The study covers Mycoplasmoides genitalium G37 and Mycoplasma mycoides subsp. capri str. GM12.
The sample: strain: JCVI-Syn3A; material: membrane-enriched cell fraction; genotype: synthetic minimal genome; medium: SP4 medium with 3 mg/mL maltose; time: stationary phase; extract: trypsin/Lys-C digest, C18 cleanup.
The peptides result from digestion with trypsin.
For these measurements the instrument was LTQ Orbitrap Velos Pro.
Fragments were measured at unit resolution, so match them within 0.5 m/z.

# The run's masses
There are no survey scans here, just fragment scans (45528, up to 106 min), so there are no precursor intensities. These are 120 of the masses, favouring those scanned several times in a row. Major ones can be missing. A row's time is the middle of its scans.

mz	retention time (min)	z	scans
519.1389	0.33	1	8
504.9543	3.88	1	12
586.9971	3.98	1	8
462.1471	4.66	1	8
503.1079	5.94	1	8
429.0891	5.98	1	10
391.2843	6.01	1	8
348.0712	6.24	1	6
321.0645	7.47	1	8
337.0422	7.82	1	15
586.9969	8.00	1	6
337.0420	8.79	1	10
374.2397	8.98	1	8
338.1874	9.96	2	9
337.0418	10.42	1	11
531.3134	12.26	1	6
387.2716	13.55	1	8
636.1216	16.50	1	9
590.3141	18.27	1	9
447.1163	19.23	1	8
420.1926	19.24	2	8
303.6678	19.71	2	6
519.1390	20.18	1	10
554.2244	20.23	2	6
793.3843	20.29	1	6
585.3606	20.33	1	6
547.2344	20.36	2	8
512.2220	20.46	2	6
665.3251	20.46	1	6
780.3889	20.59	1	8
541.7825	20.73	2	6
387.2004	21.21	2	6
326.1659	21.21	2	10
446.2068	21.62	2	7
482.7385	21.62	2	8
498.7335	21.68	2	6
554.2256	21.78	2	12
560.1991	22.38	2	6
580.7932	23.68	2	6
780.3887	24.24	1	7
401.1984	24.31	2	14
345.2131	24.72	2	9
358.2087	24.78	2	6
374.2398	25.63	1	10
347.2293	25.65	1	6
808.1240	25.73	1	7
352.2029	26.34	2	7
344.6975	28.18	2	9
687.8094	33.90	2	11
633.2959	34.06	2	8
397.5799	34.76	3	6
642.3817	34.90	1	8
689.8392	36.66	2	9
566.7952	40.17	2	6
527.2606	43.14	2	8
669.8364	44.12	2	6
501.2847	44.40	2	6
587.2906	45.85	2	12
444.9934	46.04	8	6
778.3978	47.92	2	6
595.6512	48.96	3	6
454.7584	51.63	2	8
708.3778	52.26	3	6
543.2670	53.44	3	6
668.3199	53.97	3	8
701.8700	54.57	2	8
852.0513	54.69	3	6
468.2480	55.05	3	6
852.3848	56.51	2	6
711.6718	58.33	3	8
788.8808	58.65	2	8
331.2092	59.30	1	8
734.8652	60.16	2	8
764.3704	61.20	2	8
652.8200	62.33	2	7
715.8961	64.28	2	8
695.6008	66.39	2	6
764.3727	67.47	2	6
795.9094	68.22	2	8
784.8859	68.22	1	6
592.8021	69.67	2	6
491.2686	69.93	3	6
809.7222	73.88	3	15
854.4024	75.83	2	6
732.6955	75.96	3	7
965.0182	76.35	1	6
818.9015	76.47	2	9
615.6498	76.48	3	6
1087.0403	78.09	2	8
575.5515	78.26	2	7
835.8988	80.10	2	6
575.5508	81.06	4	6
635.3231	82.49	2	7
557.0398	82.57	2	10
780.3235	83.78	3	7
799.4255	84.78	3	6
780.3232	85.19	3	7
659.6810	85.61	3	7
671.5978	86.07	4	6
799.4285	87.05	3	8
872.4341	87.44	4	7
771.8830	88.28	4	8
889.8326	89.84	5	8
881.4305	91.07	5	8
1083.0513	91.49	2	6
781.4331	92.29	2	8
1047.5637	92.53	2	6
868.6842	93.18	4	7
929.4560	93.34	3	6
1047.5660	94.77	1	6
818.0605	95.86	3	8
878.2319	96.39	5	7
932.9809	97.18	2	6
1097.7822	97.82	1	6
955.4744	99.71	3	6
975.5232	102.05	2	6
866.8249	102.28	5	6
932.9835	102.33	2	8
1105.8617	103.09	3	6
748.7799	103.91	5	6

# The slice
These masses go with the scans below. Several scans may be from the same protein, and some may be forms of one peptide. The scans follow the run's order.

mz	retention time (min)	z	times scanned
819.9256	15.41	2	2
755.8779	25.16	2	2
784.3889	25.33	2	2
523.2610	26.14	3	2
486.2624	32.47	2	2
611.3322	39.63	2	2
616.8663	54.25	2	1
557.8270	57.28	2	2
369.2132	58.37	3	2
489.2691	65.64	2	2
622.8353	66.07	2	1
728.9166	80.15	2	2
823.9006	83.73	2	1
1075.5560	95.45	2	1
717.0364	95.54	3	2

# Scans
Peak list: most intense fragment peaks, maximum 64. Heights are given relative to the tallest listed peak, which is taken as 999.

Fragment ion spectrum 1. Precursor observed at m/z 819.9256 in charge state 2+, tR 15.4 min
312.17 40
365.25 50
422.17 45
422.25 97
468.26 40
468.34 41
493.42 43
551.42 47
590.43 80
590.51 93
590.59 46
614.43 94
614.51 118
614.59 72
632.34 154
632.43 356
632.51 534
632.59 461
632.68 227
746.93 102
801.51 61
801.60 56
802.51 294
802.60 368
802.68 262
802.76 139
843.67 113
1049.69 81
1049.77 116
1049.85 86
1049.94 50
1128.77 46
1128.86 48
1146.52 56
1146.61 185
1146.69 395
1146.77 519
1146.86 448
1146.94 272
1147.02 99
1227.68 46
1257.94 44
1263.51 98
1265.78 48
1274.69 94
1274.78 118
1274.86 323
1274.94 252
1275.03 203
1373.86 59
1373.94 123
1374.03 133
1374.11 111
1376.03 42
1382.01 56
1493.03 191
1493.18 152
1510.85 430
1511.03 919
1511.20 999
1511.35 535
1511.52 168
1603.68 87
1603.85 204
Match: KHVKPTNEDSEGGIK
Estimated confidence: high
Peak identities: 365.25 [b3]; 468.26 [b8^2+]; 493.42 [b4]; 590.43 [y6 or b5]; 1049.69 [y10 or b9]; 1128.86 [y11-18]; 1146.77 [y11]; 1257.94 [y12-17]; 1265.78 [b11]; 1274.86 [y12]; 1374.03 [y13]; 1493.03 [b14]; 1511.20 [y14]

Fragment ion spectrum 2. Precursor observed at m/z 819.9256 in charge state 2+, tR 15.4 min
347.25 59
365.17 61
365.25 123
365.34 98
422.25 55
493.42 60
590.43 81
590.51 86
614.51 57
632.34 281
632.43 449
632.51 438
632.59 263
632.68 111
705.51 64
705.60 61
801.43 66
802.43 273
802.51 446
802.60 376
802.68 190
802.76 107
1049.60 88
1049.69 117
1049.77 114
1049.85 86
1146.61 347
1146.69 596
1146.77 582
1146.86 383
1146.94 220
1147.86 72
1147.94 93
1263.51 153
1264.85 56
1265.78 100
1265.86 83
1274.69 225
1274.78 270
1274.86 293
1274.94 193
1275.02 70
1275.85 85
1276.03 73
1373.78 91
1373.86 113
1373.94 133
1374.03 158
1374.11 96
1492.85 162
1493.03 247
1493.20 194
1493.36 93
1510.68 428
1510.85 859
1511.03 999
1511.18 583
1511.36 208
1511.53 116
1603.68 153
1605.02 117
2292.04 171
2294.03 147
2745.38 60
Same precursor as scan 1 and at about the same time. Shared peaks include scan 1's b3, b4, b11, b14, y11, y12, y13 and y14.
Match: KHVKPTNEDSEGGIK
Estimated confidence: high
Peak identities: 347.25 [b3-18]; 365.25 [b3]; 493.42 [b4]; 590.43 [y6 or b5]; 705.51 [y7]; 1049.60 [y10 or b9]; 1146.69 [y11]; 1265.78 [b11]; 1274.86 [y12]; 1374.03 [y13]; 1493.03 [b14]; 1511.03 [y14]

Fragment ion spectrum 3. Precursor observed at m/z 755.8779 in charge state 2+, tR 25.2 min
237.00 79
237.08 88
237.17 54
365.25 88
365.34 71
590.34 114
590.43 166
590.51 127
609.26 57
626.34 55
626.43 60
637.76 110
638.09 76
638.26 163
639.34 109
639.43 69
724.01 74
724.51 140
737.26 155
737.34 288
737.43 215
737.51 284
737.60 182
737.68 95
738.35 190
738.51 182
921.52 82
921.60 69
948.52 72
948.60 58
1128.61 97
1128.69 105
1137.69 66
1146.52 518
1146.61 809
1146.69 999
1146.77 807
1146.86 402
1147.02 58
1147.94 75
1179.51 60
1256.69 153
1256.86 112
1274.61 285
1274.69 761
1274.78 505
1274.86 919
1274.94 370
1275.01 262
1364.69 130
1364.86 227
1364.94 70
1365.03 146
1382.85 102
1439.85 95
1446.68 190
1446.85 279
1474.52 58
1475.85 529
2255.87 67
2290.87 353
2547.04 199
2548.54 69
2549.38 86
Relative to scan 1, this peptide measures about 128.10 Da lighter. Shared peaks include that scan's y11 and y12. Moved by the same mass: scan 1's b3 to 237.08 (b2 here), b4 to 365.25 (b3 here), b11 to 1137.69 (b10 here), b14 to 1364.86 (b13 here).
Match: HVKPTNEDSEGGIK
Estimated confidence: high
Peak identities: 237.08 [b2]; 365.25 [b3]; 590.43 [y6]; 626.43 [b12^2+]; 638.26 [y12^2+]; 921.52 [b8]; 948.52 [y9]; 1128.69 [y11-18]; 1137.69 [b10]; 1146.69 [y11]; 1256.69 [y12-18]; 1274.86 [y12]; 1364.86 [b13]

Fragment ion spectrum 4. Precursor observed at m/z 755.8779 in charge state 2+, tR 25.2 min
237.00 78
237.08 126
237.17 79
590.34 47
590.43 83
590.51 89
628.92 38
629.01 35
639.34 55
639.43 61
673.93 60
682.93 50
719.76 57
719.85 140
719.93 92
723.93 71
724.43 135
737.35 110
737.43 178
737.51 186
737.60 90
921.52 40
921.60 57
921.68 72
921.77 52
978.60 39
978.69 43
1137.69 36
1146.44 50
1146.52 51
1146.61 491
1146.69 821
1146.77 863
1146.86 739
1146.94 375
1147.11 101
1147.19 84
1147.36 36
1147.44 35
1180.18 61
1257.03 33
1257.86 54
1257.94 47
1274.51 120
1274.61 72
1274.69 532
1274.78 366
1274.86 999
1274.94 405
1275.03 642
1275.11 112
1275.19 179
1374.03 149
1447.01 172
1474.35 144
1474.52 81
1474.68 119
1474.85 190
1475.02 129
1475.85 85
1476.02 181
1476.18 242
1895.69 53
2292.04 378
The same precursor as scan 3 and at about the same time. Shared peaks include scan 3's b2, b8, b10, y6, y11 and y12.
Match: HVKPTNEDSEGGIK
Estimated confidence: high
Peak identities: 237.08 [b2]; 590.51 [y6]; 629.01 [y12-18^2+]; 921.68 [b8]; 1137.69 [b10]; 1146.77 [y11]; 1257.03 [y12-18]; 1257.86 [y12-17]; 1274.86 [y12]; 1374.03 [y13]

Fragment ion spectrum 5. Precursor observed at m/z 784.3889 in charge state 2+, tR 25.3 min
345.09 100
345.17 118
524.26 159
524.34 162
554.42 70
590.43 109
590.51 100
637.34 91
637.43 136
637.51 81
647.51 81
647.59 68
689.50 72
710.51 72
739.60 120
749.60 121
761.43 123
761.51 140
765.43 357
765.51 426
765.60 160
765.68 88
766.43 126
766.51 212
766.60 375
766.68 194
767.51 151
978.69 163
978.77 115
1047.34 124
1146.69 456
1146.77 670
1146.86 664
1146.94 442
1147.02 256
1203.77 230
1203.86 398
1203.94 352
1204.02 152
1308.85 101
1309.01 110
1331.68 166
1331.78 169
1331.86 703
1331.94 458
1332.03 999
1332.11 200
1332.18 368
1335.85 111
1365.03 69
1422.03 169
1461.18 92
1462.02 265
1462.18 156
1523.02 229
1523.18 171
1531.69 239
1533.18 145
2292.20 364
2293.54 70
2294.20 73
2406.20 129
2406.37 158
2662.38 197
Match: (+57.02)-HVKPTNEDSEGGIK
Estimated confidence: very low
Could also be: HVK(+57.02)PTNEDSEGGIK (very low); H(+57.02)VKPTNEDSEGGIK (very low)
Localization is not certain.
Peak identities for the first candidate: 590.43 [y6]; 978.69 [b8]; 1146.77 [y11]; 1309.01 [b12]; 1422.03 [b13]

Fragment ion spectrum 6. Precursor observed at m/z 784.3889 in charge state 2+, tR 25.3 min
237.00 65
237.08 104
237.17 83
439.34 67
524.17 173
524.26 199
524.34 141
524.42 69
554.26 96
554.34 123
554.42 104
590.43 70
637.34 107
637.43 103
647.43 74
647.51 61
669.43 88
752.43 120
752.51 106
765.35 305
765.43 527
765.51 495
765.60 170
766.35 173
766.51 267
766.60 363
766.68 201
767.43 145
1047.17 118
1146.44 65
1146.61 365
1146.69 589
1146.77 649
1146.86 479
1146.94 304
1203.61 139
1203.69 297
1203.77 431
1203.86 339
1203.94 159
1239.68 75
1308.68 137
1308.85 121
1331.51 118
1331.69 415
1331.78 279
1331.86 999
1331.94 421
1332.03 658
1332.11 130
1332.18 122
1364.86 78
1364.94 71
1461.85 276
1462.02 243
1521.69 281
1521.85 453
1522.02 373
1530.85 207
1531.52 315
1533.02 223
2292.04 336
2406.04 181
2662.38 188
Match: HVK(+57.02)PTNEDSEGGIK
Estimated confidence: very low
Could also be: HVKPTNE(+57.02)DSEGGIK (very low); HVKPTNED(+57.02)SEGGIK (very low); HVKPTNEDSE(+57.02)GGIK (very low)
Localization is not certain.
Peak identities for the first candidate: 237.08 [b2]; 524.42 [b9-18^2+]; 590.43 [y6]; 1146.77 [y11]; 1308.68 [b12]; 1331.86 [y12]

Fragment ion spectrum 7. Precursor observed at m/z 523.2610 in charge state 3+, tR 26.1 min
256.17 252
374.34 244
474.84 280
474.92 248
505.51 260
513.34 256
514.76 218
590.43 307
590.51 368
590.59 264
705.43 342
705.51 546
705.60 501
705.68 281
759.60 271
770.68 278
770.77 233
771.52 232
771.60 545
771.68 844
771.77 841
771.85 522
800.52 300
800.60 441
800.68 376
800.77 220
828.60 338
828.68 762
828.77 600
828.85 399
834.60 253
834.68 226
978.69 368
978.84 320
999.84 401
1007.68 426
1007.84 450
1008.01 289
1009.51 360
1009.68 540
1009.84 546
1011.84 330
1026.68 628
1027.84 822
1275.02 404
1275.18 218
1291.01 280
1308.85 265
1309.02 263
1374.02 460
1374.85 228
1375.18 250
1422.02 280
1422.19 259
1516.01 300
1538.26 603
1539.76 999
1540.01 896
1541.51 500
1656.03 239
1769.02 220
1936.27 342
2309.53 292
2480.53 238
Match: (+57.02)-HVKPTNEDSEGGIK
Estimated confidence: very low
Could also be: H(+57.02)VKPTNEDSEGGIK (very low)
Localization is not certain.
Peak identities for the first candidate: 374.34 [y4]; 474.92 [y9^2+]; 590.51 [y6]; 705.51 [y7]; 834.60 [y8]; 978.69 [b8]; 1275.02 [y12]; 1308.85 [b12]; 1374.02 [y13]; 1374.85 [y13 isotope]; 1422.02 [b13]

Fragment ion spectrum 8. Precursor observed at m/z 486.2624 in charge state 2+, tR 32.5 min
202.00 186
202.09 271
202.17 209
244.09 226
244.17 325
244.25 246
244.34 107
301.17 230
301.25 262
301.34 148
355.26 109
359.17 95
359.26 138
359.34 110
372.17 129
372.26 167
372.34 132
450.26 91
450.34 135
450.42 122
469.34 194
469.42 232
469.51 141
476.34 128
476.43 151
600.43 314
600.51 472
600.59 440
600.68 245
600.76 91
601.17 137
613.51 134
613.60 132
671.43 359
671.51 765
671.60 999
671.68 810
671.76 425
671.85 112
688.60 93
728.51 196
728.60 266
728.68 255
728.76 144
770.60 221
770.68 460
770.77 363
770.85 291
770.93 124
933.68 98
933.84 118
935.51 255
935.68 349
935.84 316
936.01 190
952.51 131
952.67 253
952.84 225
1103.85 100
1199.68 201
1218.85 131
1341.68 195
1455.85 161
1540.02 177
Match: SNVALQDPK
Estimated confidence: moderate
Peak identities: 202.09 [b2]; 244.17 [y2]; 301.25 [b3]; 355.26 [b4-17]; 359.26 [y3]; 372.26 [b4]; 469.42 [y4-18]; 600.51 [y5]; 613.51 [b6]; 671.60 [y6]; 728.60 [b7]; 770.68 [y7]

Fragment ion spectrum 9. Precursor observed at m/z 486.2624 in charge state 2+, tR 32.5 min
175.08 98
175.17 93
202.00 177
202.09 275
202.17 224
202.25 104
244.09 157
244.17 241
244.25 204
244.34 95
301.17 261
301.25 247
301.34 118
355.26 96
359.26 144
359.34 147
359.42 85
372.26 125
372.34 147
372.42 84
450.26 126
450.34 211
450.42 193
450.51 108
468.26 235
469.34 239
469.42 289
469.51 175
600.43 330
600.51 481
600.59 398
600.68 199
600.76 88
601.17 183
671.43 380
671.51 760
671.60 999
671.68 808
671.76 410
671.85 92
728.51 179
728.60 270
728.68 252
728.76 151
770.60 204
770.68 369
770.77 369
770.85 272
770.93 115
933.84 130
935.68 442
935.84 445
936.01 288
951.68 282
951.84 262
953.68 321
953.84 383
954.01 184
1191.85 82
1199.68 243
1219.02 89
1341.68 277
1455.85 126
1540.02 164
Match: SNVALQDPK
Estimated confidence: moderate
Peak identities: 202.09 [b2]; 244.25 [y2]; 301.25 [b3]; 355.26 [b4-17]; 359.34 [y3]; 372.34 [b4]; 469.42 [y4-18]; 600.51 [y5]; 671.60 [y6]; 728.60 [b7]; 770.68 [y7]

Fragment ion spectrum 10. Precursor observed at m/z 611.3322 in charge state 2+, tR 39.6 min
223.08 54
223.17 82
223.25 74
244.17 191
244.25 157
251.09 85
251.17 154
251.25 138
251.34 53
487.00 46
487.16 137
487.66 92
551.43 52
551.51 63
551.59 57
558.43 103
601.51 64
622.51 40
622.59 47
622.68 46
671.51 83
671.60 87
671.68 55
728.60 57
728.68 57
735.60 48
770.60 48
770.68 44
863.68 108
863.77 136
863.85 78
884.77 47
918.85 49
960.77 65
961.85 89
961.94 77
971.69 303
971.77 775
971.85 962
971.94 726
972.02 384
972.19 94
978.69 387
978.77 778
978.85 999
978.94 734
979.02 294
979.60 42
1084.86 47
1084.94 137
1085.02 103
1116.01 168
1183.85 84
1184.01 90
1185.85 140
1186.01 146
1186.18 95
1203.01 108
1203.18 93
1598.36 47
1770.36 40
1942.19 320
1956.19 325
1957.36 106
Match: HISNVALQDPK
Estimated confidence: high
Peak identities: 223.17 [a2]; 244.17 [y2]; 251.17 [b2]; 487.66 [y4]; 551.51 [b5]; 622.59 [b6]; 671.60 [y6]; 735.60 [b7]; 770.60 [y7]; 863.77 [b8]; 884.77 [y8]; 960.77 [b9-18]; 961.85 [b9-17]; 971.85 [y9]; 978.85 [b9]; 1084.94 [y10]

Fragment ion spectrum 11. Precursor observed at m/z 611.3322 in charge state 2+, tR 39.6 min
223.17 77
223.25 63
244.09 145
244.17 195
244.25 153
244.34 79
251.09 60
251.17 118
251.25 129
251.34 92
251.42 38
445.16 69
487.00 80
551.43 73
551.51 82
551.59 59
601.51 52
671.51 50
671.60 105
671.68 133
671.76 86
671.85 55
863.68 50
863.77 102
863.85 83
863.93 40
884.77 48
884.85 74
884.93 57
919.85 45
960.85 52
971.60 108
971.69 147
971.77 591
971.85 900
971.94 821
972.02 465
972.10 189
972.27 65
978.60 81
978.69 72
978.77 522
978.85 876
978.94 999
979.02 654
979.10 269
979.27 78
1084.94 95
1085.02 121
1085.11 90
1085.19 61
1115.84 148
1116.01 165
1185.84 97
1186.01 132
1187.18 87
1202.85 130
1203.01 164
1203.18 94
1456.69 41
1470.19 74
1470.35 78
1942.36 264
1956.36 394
Same precursor as scan 10 and at about the same time. The peaks in common include scan 10's b5, b8, b9, y2, y6, y8, y9 and y10.
Match: HISNVALQDPK
Estimated confidence: moderate
Peak identities: 223.25 [a2]; 244.17 [y2]; 251.25 [b2]; 551.51 [b5]; 671.68 [y6]; 863.77 [b8]; 884.85 [y8]; 960.85 [b9-18]; 971.85 [y9]; 978.94 [b9]; 1085.02 [y10]

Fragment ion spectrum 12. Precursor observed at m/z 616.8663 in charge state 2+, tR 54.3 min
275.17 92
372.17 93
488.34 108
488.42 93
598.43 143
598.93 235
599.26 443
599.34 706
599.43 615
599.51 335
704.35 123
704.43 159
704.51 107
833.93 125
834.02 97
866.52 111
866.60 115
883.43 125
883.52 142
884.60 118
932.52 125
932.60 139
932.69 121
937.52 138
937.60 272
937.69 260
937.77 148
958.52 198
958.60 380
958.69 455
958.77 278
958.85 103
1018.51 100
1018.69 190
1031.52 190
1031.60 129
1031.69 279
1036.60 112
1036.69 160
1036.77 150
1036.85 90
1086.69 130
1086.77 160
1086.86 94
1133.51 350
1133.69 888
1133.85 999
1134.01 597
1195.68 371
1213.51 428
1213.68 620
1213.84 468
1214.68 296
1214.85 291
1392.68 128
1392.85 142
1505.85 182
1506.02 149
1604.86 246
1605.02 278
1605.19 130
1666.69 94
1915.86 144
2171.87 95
Match: VPVGTILYDKK
Estimated confidence: high
Peak identities: 275.17 [y2]; 937.60 [y8]; 958.69 [b9]; 1018.69 [y9-18]; 1036.69 [y9]; 1086.77 [b10]; 1133.85 [y10]

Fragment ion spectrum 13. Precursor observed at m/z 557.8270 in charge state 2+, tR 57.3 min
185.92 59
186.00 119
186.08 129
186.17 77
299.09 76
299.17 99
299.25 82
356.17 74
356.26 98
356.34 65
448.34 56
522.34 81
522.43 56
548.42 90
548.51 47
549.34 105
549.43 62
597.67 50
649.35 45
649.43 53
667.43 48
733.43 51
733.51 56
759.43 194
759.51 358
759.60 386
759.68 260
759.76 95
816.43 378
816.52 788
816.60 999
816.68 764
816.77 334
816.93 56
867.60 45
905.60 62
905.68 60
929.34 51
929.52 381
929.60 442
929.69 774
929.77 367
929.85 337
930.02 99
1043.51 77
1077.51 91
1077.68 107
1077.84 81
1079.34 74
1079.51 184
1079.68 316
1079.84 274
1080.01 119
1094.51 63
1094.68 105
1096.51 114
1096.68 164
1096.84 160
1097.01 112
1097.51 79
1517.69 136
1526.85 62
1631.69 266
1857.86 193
Match: GQIGPITSITK
Estimated confidence: high
Peak identities: 186.08 [b2]; 299.17 [b3]; 356.26 [b4]; 448.34 [y4]; 548.42 [b6-18]; 649.43 [b7-18]; 667.43 [b7]; 759.60 [y7]; 816.60 [y8]; 867.60 [b9]; 929.69 [y9]

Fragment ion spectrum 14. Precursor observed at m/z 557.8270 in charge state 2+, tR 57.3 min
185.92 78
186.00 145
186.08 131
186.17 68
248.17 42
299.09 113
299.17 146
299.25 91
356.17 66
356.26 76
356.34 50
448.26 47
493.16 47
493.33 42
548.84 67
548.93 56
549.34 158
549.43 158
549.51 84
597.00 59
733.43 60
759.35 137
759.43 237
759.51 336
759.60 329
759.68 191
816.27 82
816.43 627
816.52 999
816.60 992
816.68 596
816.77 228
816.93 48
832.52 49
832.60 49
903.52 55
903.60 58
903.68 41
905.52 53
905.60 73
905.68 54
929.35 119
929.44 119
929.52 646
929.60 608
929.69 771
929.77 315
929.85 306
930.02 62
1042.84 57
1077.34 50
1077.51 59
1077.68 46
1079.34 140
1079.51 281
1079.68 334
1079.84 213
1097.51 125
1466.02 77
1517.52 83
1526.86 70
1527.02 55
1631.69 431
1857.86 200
Same precursor as scan 13 and at about the same time. Recurring here: scan 13's b2, b3, b4, y4, y7, y8 and y9.
Match: GQIGPITSITK
Estimated confidence: very high
Peak identities: 186.00 [b2]; 248.17 [y2]; 299.17 [b3]; 356.26 [b4]; 448.26 [y4]; 548.84 [prec-18^2+]; 759.51 [y7]; 816.52 [y8]; 929.69 [y9]

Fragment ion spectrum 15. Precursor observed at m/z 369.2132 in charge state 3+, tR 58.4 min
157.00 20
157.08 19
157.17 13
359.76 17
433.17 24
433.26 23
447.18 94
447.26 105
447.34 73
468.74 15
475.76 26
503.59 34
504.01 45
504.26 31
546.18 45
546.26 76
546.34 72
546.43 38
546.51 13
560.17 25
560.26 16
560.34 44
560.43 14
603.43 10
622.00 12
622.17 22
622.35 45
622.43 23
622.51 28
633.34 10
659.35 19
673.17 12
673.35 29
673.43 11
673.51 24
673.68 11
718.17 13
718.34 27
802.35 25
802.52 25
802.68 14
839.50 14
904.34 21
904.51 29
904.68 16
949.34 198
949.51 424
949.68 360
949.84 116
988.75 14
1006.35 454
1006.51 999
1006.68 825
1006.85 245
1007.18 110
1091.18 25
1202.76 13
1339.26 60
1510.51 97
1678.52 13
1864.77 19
Match: VGFEIIN(+0.98)GKK
Estimated confidence: high
Peak identities: 157.08 [b2]; 433.17 [b4]; 447.26 [y4]; 475.76 [y8^2+]; 504.01 [y9^2+]; 546.26 [b5]; 560.34 [y5]; 659.35 [b6]; 673.35 [y6]; 802.52 [y7]; 949.51 [y8]; 1006.51 [y9]

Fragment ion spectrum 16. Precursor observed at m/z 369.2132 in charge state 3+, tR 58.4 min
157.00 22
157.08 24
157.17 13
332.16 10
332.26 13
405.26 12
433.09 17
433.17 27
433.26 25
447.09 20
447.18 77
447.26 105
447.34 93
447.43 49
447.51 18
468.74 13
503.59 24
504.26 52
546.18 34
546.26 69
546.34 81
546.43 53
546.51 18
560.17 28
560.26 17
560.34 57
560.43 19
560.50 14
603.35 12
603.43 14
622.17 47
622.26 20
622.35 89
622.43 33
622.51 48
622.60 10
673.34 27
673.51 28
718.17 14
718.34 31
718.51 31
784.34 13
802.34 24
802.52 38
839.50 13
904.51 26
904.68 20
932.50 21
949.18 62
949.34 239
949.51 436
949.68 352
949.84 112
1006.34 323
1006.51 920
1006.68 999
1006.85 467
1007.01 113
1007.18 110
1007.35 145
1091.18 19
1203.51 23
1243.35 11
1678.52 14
The same precursor as scan 15 and at about the same time. Shared peaks include that scan's b5, y4, y5, y6, y7, y8, y9 and y9^2+.
Match: VGFEIIN(+0.98)GKK
Estimated confidence: very high
Peak identities: 157.08 [b2]; 433.17 [b4]; 447.26 [y4]; 504.26 [y9^2+]; 546.34 [b5]; 560.34 [y5]; 673.51 [y6]; 802.52 [y7]; 932.50 [y8-17]; 949.51 [y8]; 1006.68 [y9]

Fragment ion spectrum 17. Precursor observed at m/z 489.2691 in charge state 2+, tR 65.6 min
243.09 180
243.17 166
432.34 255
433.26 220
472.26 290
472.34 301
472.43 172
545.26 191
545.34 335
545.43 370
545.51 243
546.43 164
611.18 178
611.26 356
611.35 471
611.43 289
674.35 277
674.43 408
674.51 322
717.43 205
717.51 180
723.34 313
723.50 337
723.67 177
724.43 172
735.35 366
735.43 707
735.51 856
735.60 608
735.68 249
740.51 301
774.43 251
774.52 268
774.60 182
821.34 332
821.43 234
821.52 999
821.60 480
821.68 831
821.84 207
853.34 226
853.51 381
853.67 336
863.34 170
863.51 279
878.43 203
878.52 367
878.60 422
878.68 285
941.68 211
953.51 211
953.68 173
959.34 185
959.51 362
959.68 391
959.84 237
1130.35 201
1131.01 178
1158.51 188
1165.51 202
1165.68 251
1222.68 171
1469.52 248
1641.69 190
Compared with scan 15, the neutral mass is about 128.09 Da lighter. Shifted by that mass: scan 15's y5 to 432.34 (y4 here), y6 to 545.43 (y5 here), y7 to 674.43 (y6 here), y8 to 821.52 (y7 here), y9 to 878.60 (y8 here).
Match: VGFEIIN(+0.98)GK
Estimated confidence: high
Peak identities: 432.34 [y4]; 545.43 [y5]; 674.43 [y6]; 774.52 [b7]; 821.52 [y7]; 878.60 [y8]

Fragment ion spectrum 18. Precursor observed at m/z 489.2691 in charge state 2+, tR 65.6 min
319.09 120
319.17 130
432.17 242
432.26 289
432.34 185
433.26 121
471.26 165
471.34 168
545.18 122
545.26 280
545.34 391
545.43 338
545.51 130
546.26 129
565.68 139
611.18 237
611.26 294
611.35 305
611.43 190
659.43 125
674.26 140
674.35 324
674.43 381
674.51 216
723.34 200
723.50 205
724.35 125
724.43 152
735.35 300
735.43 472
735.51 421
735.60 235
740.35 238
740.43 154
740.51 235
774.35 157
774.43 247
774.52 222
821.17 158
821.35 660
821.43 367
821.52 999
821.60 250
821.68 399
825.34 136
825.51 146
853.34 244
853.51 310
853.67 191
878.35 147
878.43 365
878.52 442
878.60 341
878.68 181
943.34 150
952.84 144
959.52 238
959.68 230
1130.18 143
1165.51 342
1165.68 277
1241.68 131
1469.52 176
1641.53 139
Same precursor as scan 17 and at about the same time. Shared peaks include that scan's b7, y4, y5, y6, y7 and y8.
Match: VGFEIIN(+0.98)GK
Estimated confidence: high
Peak identities: 319.17 [y3]; 432.26 [y4]; 545.34 [y5]; 659.43 [b6]; 674.43 [y6]; 774.43 [b7]; 821.52 [y7]; 878.52 [y8]

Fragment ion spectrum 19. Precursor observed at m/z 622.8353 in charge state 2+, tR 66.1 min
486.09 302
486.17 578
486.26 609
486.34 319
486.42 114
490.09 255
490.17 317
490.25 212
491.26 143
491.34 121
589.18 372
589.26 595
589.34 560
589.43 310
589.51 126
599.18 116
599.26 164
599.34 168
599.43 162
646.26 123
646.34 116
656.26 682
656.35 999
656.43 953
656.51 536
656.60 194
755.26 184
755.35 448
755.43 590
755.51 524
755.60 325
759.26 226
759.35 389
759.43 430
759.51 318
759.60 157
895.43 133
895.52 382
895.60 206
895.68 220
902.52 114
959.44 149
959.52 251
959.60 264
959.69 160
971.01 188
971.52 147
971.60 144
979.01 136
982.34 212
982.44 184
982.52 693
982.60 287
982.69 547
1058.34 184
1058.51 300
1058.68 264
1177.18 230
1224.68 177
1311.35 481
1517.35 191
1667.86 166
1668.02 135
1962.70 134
Match: ADVGFVGLPNAGK
Estimated confidence: very high
Peak identities: 486.26 [y5]; 490.17 [b5]; 589.26 [b6]; 599.34 [y6]; 646.26 [b7]; 656.35 [y7]; 755.43 [y8]; 759.43 [b8]; 902.52 [y9]; 959.60 [y10]; 1058.51 [y11]

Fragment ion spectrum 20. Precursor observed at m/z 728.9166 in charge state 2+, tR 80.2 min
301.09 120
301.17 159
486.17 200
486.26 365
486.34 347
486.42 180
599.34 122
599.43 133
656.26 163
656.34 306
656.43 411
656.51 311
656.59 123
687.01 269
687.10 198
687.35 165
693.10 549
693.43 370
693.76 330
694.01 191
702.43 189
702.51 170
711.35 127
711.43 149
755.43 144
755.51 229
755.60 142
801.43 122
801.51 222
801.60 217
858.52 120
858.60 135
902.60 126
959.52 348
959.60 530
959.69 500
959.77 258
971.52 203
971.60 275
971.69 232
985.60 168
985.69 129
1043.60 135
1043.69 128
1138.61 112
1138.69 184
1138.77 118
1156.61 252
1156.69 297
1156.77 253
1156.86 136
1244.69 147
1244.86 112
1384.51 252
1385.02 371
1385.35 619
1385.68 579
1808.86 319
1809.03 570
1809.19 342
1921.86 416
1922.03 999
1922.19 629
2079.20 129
Compared with scan 19, this peptide measures about 212.16 Da heavier. Shared peaks include scan 19's y5, y6, y7, y8, y9 and y10. Shifted by that mass: that scan's b5 to 702.43 (b7 here), b6 to 801.51 (b8 here), b7 to 858.60 (b9 here), b8 to 971.60 (b10 here).
Match: VLADVGFVGLPNAGK
Estimated confidence: high
Peak identities: 486.26 [y5]; 599.43 [y6]; 656.43 [y7]; 702.43 [b7]; 755.51 [y8]; 801.51 [b8]; 858.60 [b9]; 902.60 [y9]; 959.60 [y10]; 971.60 [b10]; 1156.69 [y12-17]; 1244.69 [y13]

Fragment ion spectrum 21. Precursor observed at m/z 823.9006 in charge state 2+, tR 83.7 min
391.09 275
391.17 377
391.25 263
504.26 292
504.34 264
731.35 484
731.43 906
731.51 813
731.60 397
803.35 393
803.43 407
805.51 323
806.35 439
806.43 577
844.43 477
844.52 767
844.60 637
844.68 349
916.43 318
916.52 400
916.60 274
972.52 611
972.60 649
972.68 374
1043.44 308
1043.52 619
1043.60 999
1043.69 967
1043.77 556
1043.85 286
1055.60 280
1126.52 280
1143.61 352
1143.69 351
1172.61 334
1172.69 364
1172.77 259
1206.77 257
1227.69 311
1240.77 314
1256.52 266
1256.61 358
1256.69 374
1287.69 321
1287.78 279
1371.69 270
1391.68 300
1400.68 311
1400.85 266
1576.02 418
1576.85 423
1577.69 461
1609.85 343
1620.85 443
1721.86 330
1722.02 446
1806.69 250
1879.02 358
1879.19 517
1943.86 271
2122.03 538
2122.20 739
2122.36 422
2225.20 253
Match: MDLDEAQLNLLDEK
Estimated confidence: very high
Peak identities: 391.17 [y3]; 504.26 [y4]; 731.43 [y6]; 803.43 [b7]; 844.52 [y7]; 916.52 [b8]; 972.60 [y8]; 1043.60 [y9]; 1126.52 [b10-17]; 1143.61 [b10]; 1172.69 [y10]; 1256.69 [b11]; 1287.69 [y11]; 1371.69 [b12]; 1400.68 [y12]

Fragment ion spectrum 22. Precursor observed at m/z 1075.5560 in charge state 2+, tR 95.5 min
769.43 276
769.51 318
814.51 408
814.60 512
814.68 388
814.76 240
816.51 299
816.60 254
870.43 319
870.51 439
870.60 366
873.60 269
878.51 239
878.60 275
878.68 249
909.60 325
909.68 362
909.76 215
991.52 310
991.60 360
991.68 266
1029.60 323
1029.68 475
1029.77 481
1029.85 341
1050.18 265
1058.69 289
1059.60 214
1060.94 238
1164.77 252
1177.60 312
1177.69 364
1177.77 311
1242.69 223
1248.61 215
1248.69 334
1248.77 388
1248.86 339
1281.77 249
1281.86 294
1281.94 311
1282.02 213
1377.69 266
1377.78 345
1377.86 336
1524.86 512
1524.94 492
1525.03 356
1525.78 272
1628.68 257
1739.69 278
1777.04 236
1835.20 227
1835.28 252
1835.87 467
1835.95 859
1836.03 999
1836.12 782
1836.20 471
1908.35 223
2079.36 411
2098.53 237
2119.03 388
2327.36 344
Match: NKAPTIFEAGELGQEFEIR isolated at M+1
Estimated confidence: high
Peak identities: 870.43 [y15^2+]; 873.60 [a8]; 878.60 [y7]; 909.76 [y16-18^2+]; 991.60 [y8]; 1029.77 [b10]; 1177.69 [y10]; 1248.77 [y11]; 1377.78 [y12]; 1524.86 [y13]; 1836.03 [y16]

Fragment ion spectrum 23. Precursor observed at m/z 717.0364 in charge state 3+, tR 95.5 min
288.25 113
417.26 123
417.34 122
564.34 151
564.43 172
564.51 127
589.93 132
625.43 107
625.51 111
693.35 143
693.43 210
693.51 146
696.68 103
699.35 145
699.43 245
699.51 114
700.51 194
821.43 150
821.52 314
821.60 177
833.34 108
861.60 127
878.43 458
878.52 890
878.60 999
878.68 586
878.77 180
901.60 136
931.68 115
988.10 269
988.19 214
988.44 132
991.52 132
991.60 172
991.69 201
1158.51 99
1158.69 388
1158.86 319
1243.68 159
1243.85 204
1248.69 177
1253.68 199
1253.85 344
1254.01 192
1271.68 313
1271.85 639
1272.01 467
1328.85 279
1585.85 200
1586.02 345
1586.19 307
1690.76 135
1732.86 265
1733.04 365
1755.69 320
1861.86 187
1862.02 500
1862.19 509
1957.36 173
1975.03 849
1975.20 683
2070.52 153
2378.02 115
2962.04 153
Match: NKAPTIFEAGELGQEFEIR
Estimated confidence: very high
Peak identities: 288.25 [y2]; 417.26 [y3]; 564.43 [y4]; 625.51 [b6]; 693.43 [y5]; 821.52 [y6]; 878.60 [y7]; 901.60 [b8]; 931.68 [b17^2+]; 988.10 [b18^2+]; 991.69 [y8]; 1158.69 [b11]; 1248.69 [y11]; 1253.85 [b12-18]; 1271.85 [b12]; 1328.85 [b13]; 1586.02 [b15]; 1733.04 [b16]; 1862.19 [b17]; 1975.03 [b18]

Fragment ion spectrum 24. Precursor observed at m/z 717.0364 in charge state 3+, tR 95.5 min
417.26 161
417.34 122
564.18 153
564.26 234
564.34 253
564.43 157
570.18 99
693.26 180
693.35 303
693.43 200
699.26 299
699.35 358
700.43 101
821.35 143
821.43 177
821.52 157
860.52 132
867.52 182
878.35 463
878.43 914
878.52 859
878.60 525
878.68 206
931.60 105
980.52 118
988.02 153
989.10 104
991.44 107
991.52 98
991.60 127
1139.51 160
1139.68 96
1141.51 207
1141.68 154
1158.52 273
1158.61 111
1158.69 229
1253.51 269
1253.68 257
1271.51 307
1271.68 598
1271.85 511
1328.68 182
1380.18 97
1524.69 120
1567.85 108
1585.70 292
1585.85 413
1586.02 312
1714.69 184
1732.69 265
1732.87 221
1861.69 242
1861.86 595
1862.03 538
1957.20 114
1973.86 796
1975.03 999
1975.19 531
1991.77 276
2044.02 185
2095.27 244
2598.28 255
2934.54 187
Same precursor as scan 23 and at about the same time. Shared peaks include scan 23's b18, b18^2+, y3, y4, y5, y6, y7 and y8.
Match: NKAPTIFEAGELGQEFEIR
Estimated confidence: very high
Peak identities: 417.26 [y3]; 564.34 [y4]; 693.35 [y5]; 821.43 [y6]; 860.52 [y7-18]; 878.43 [y7]; 931.60 [b17^2+]; 988.02 [b18^2+]; 991.60 [y8]; 1158.52 [b11]; 1253.68 [b12-18]; 1271.68 [b12]; 1328.68 [b13]; 1524.69 [y13]; 1567.85 [b15-18]; 1585.85 [b15]; 1732.69 [b16]; 1861.86 [b17]; 1975.19 [b18]

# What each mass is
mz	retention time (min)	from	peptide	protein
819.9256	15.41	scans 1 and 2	KHVKPTNEDSEGGIK	rplX
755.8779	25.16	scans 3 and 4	HVKPTNEDSEGGIK	rplX
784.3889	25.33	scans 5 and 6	(+57.02)-HVKPTNEDSEGGIK (only a guess)	rplX, if the peptide is right
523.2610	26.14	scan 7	(+57.02)-HVKPTNEDSEGGIK (only a guess)	rplX, if the peptide is right
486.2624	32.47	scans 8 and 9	SNVALQDPK (uncertain)	rplX, if the peptide is right
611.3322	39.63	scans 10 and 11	HISNVALQDPK	rplX
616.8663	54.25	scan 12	VPVGTILYDKK	obg
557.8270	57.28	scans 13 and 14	GQIGPITSITK	rplX
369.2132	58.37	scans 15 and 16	VGFEIIN(+0.98)GKK	rplX
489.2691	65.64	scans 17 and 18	VGFEIIN(+0.98)GK	rplX
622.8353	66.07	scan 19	ADVGFVGLPNAGK	obg
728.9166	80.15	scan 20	VLADVGFVGLPNAGK	obg
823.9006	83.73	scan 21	MDLDEAQLNLLDEK	obg
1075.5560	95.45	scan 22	NKAPTIFEAGELGQEFEIR isolated at M+1	obg
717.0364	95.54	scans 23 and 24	NKAPTIFEAGELGQEFEIR	obg

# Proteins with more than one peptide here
- Scans 1, 2, 3, 4, 10, 13, 14, 15, 16, 17 and 18: 6 peptides of Large ribosomal subunit protein uL24 (rplX, Q6MSN6, Mycoplasma mycoides). These scans cover residues 21-31, 45-59, 66-76 and 84-93 of its 108 residues. Scans 5, 6, 7, 8, 9 and 11 may belong here too.
- Scans 12, 19, 20, 21, 22, 23 and 24: 5 peptides of GTPase Obg (obg, Q6MTG9, Mycoplasma mycoides). These scans cover residues 90-100, 135-153, 158-172 and 286-299 of its 433 residues.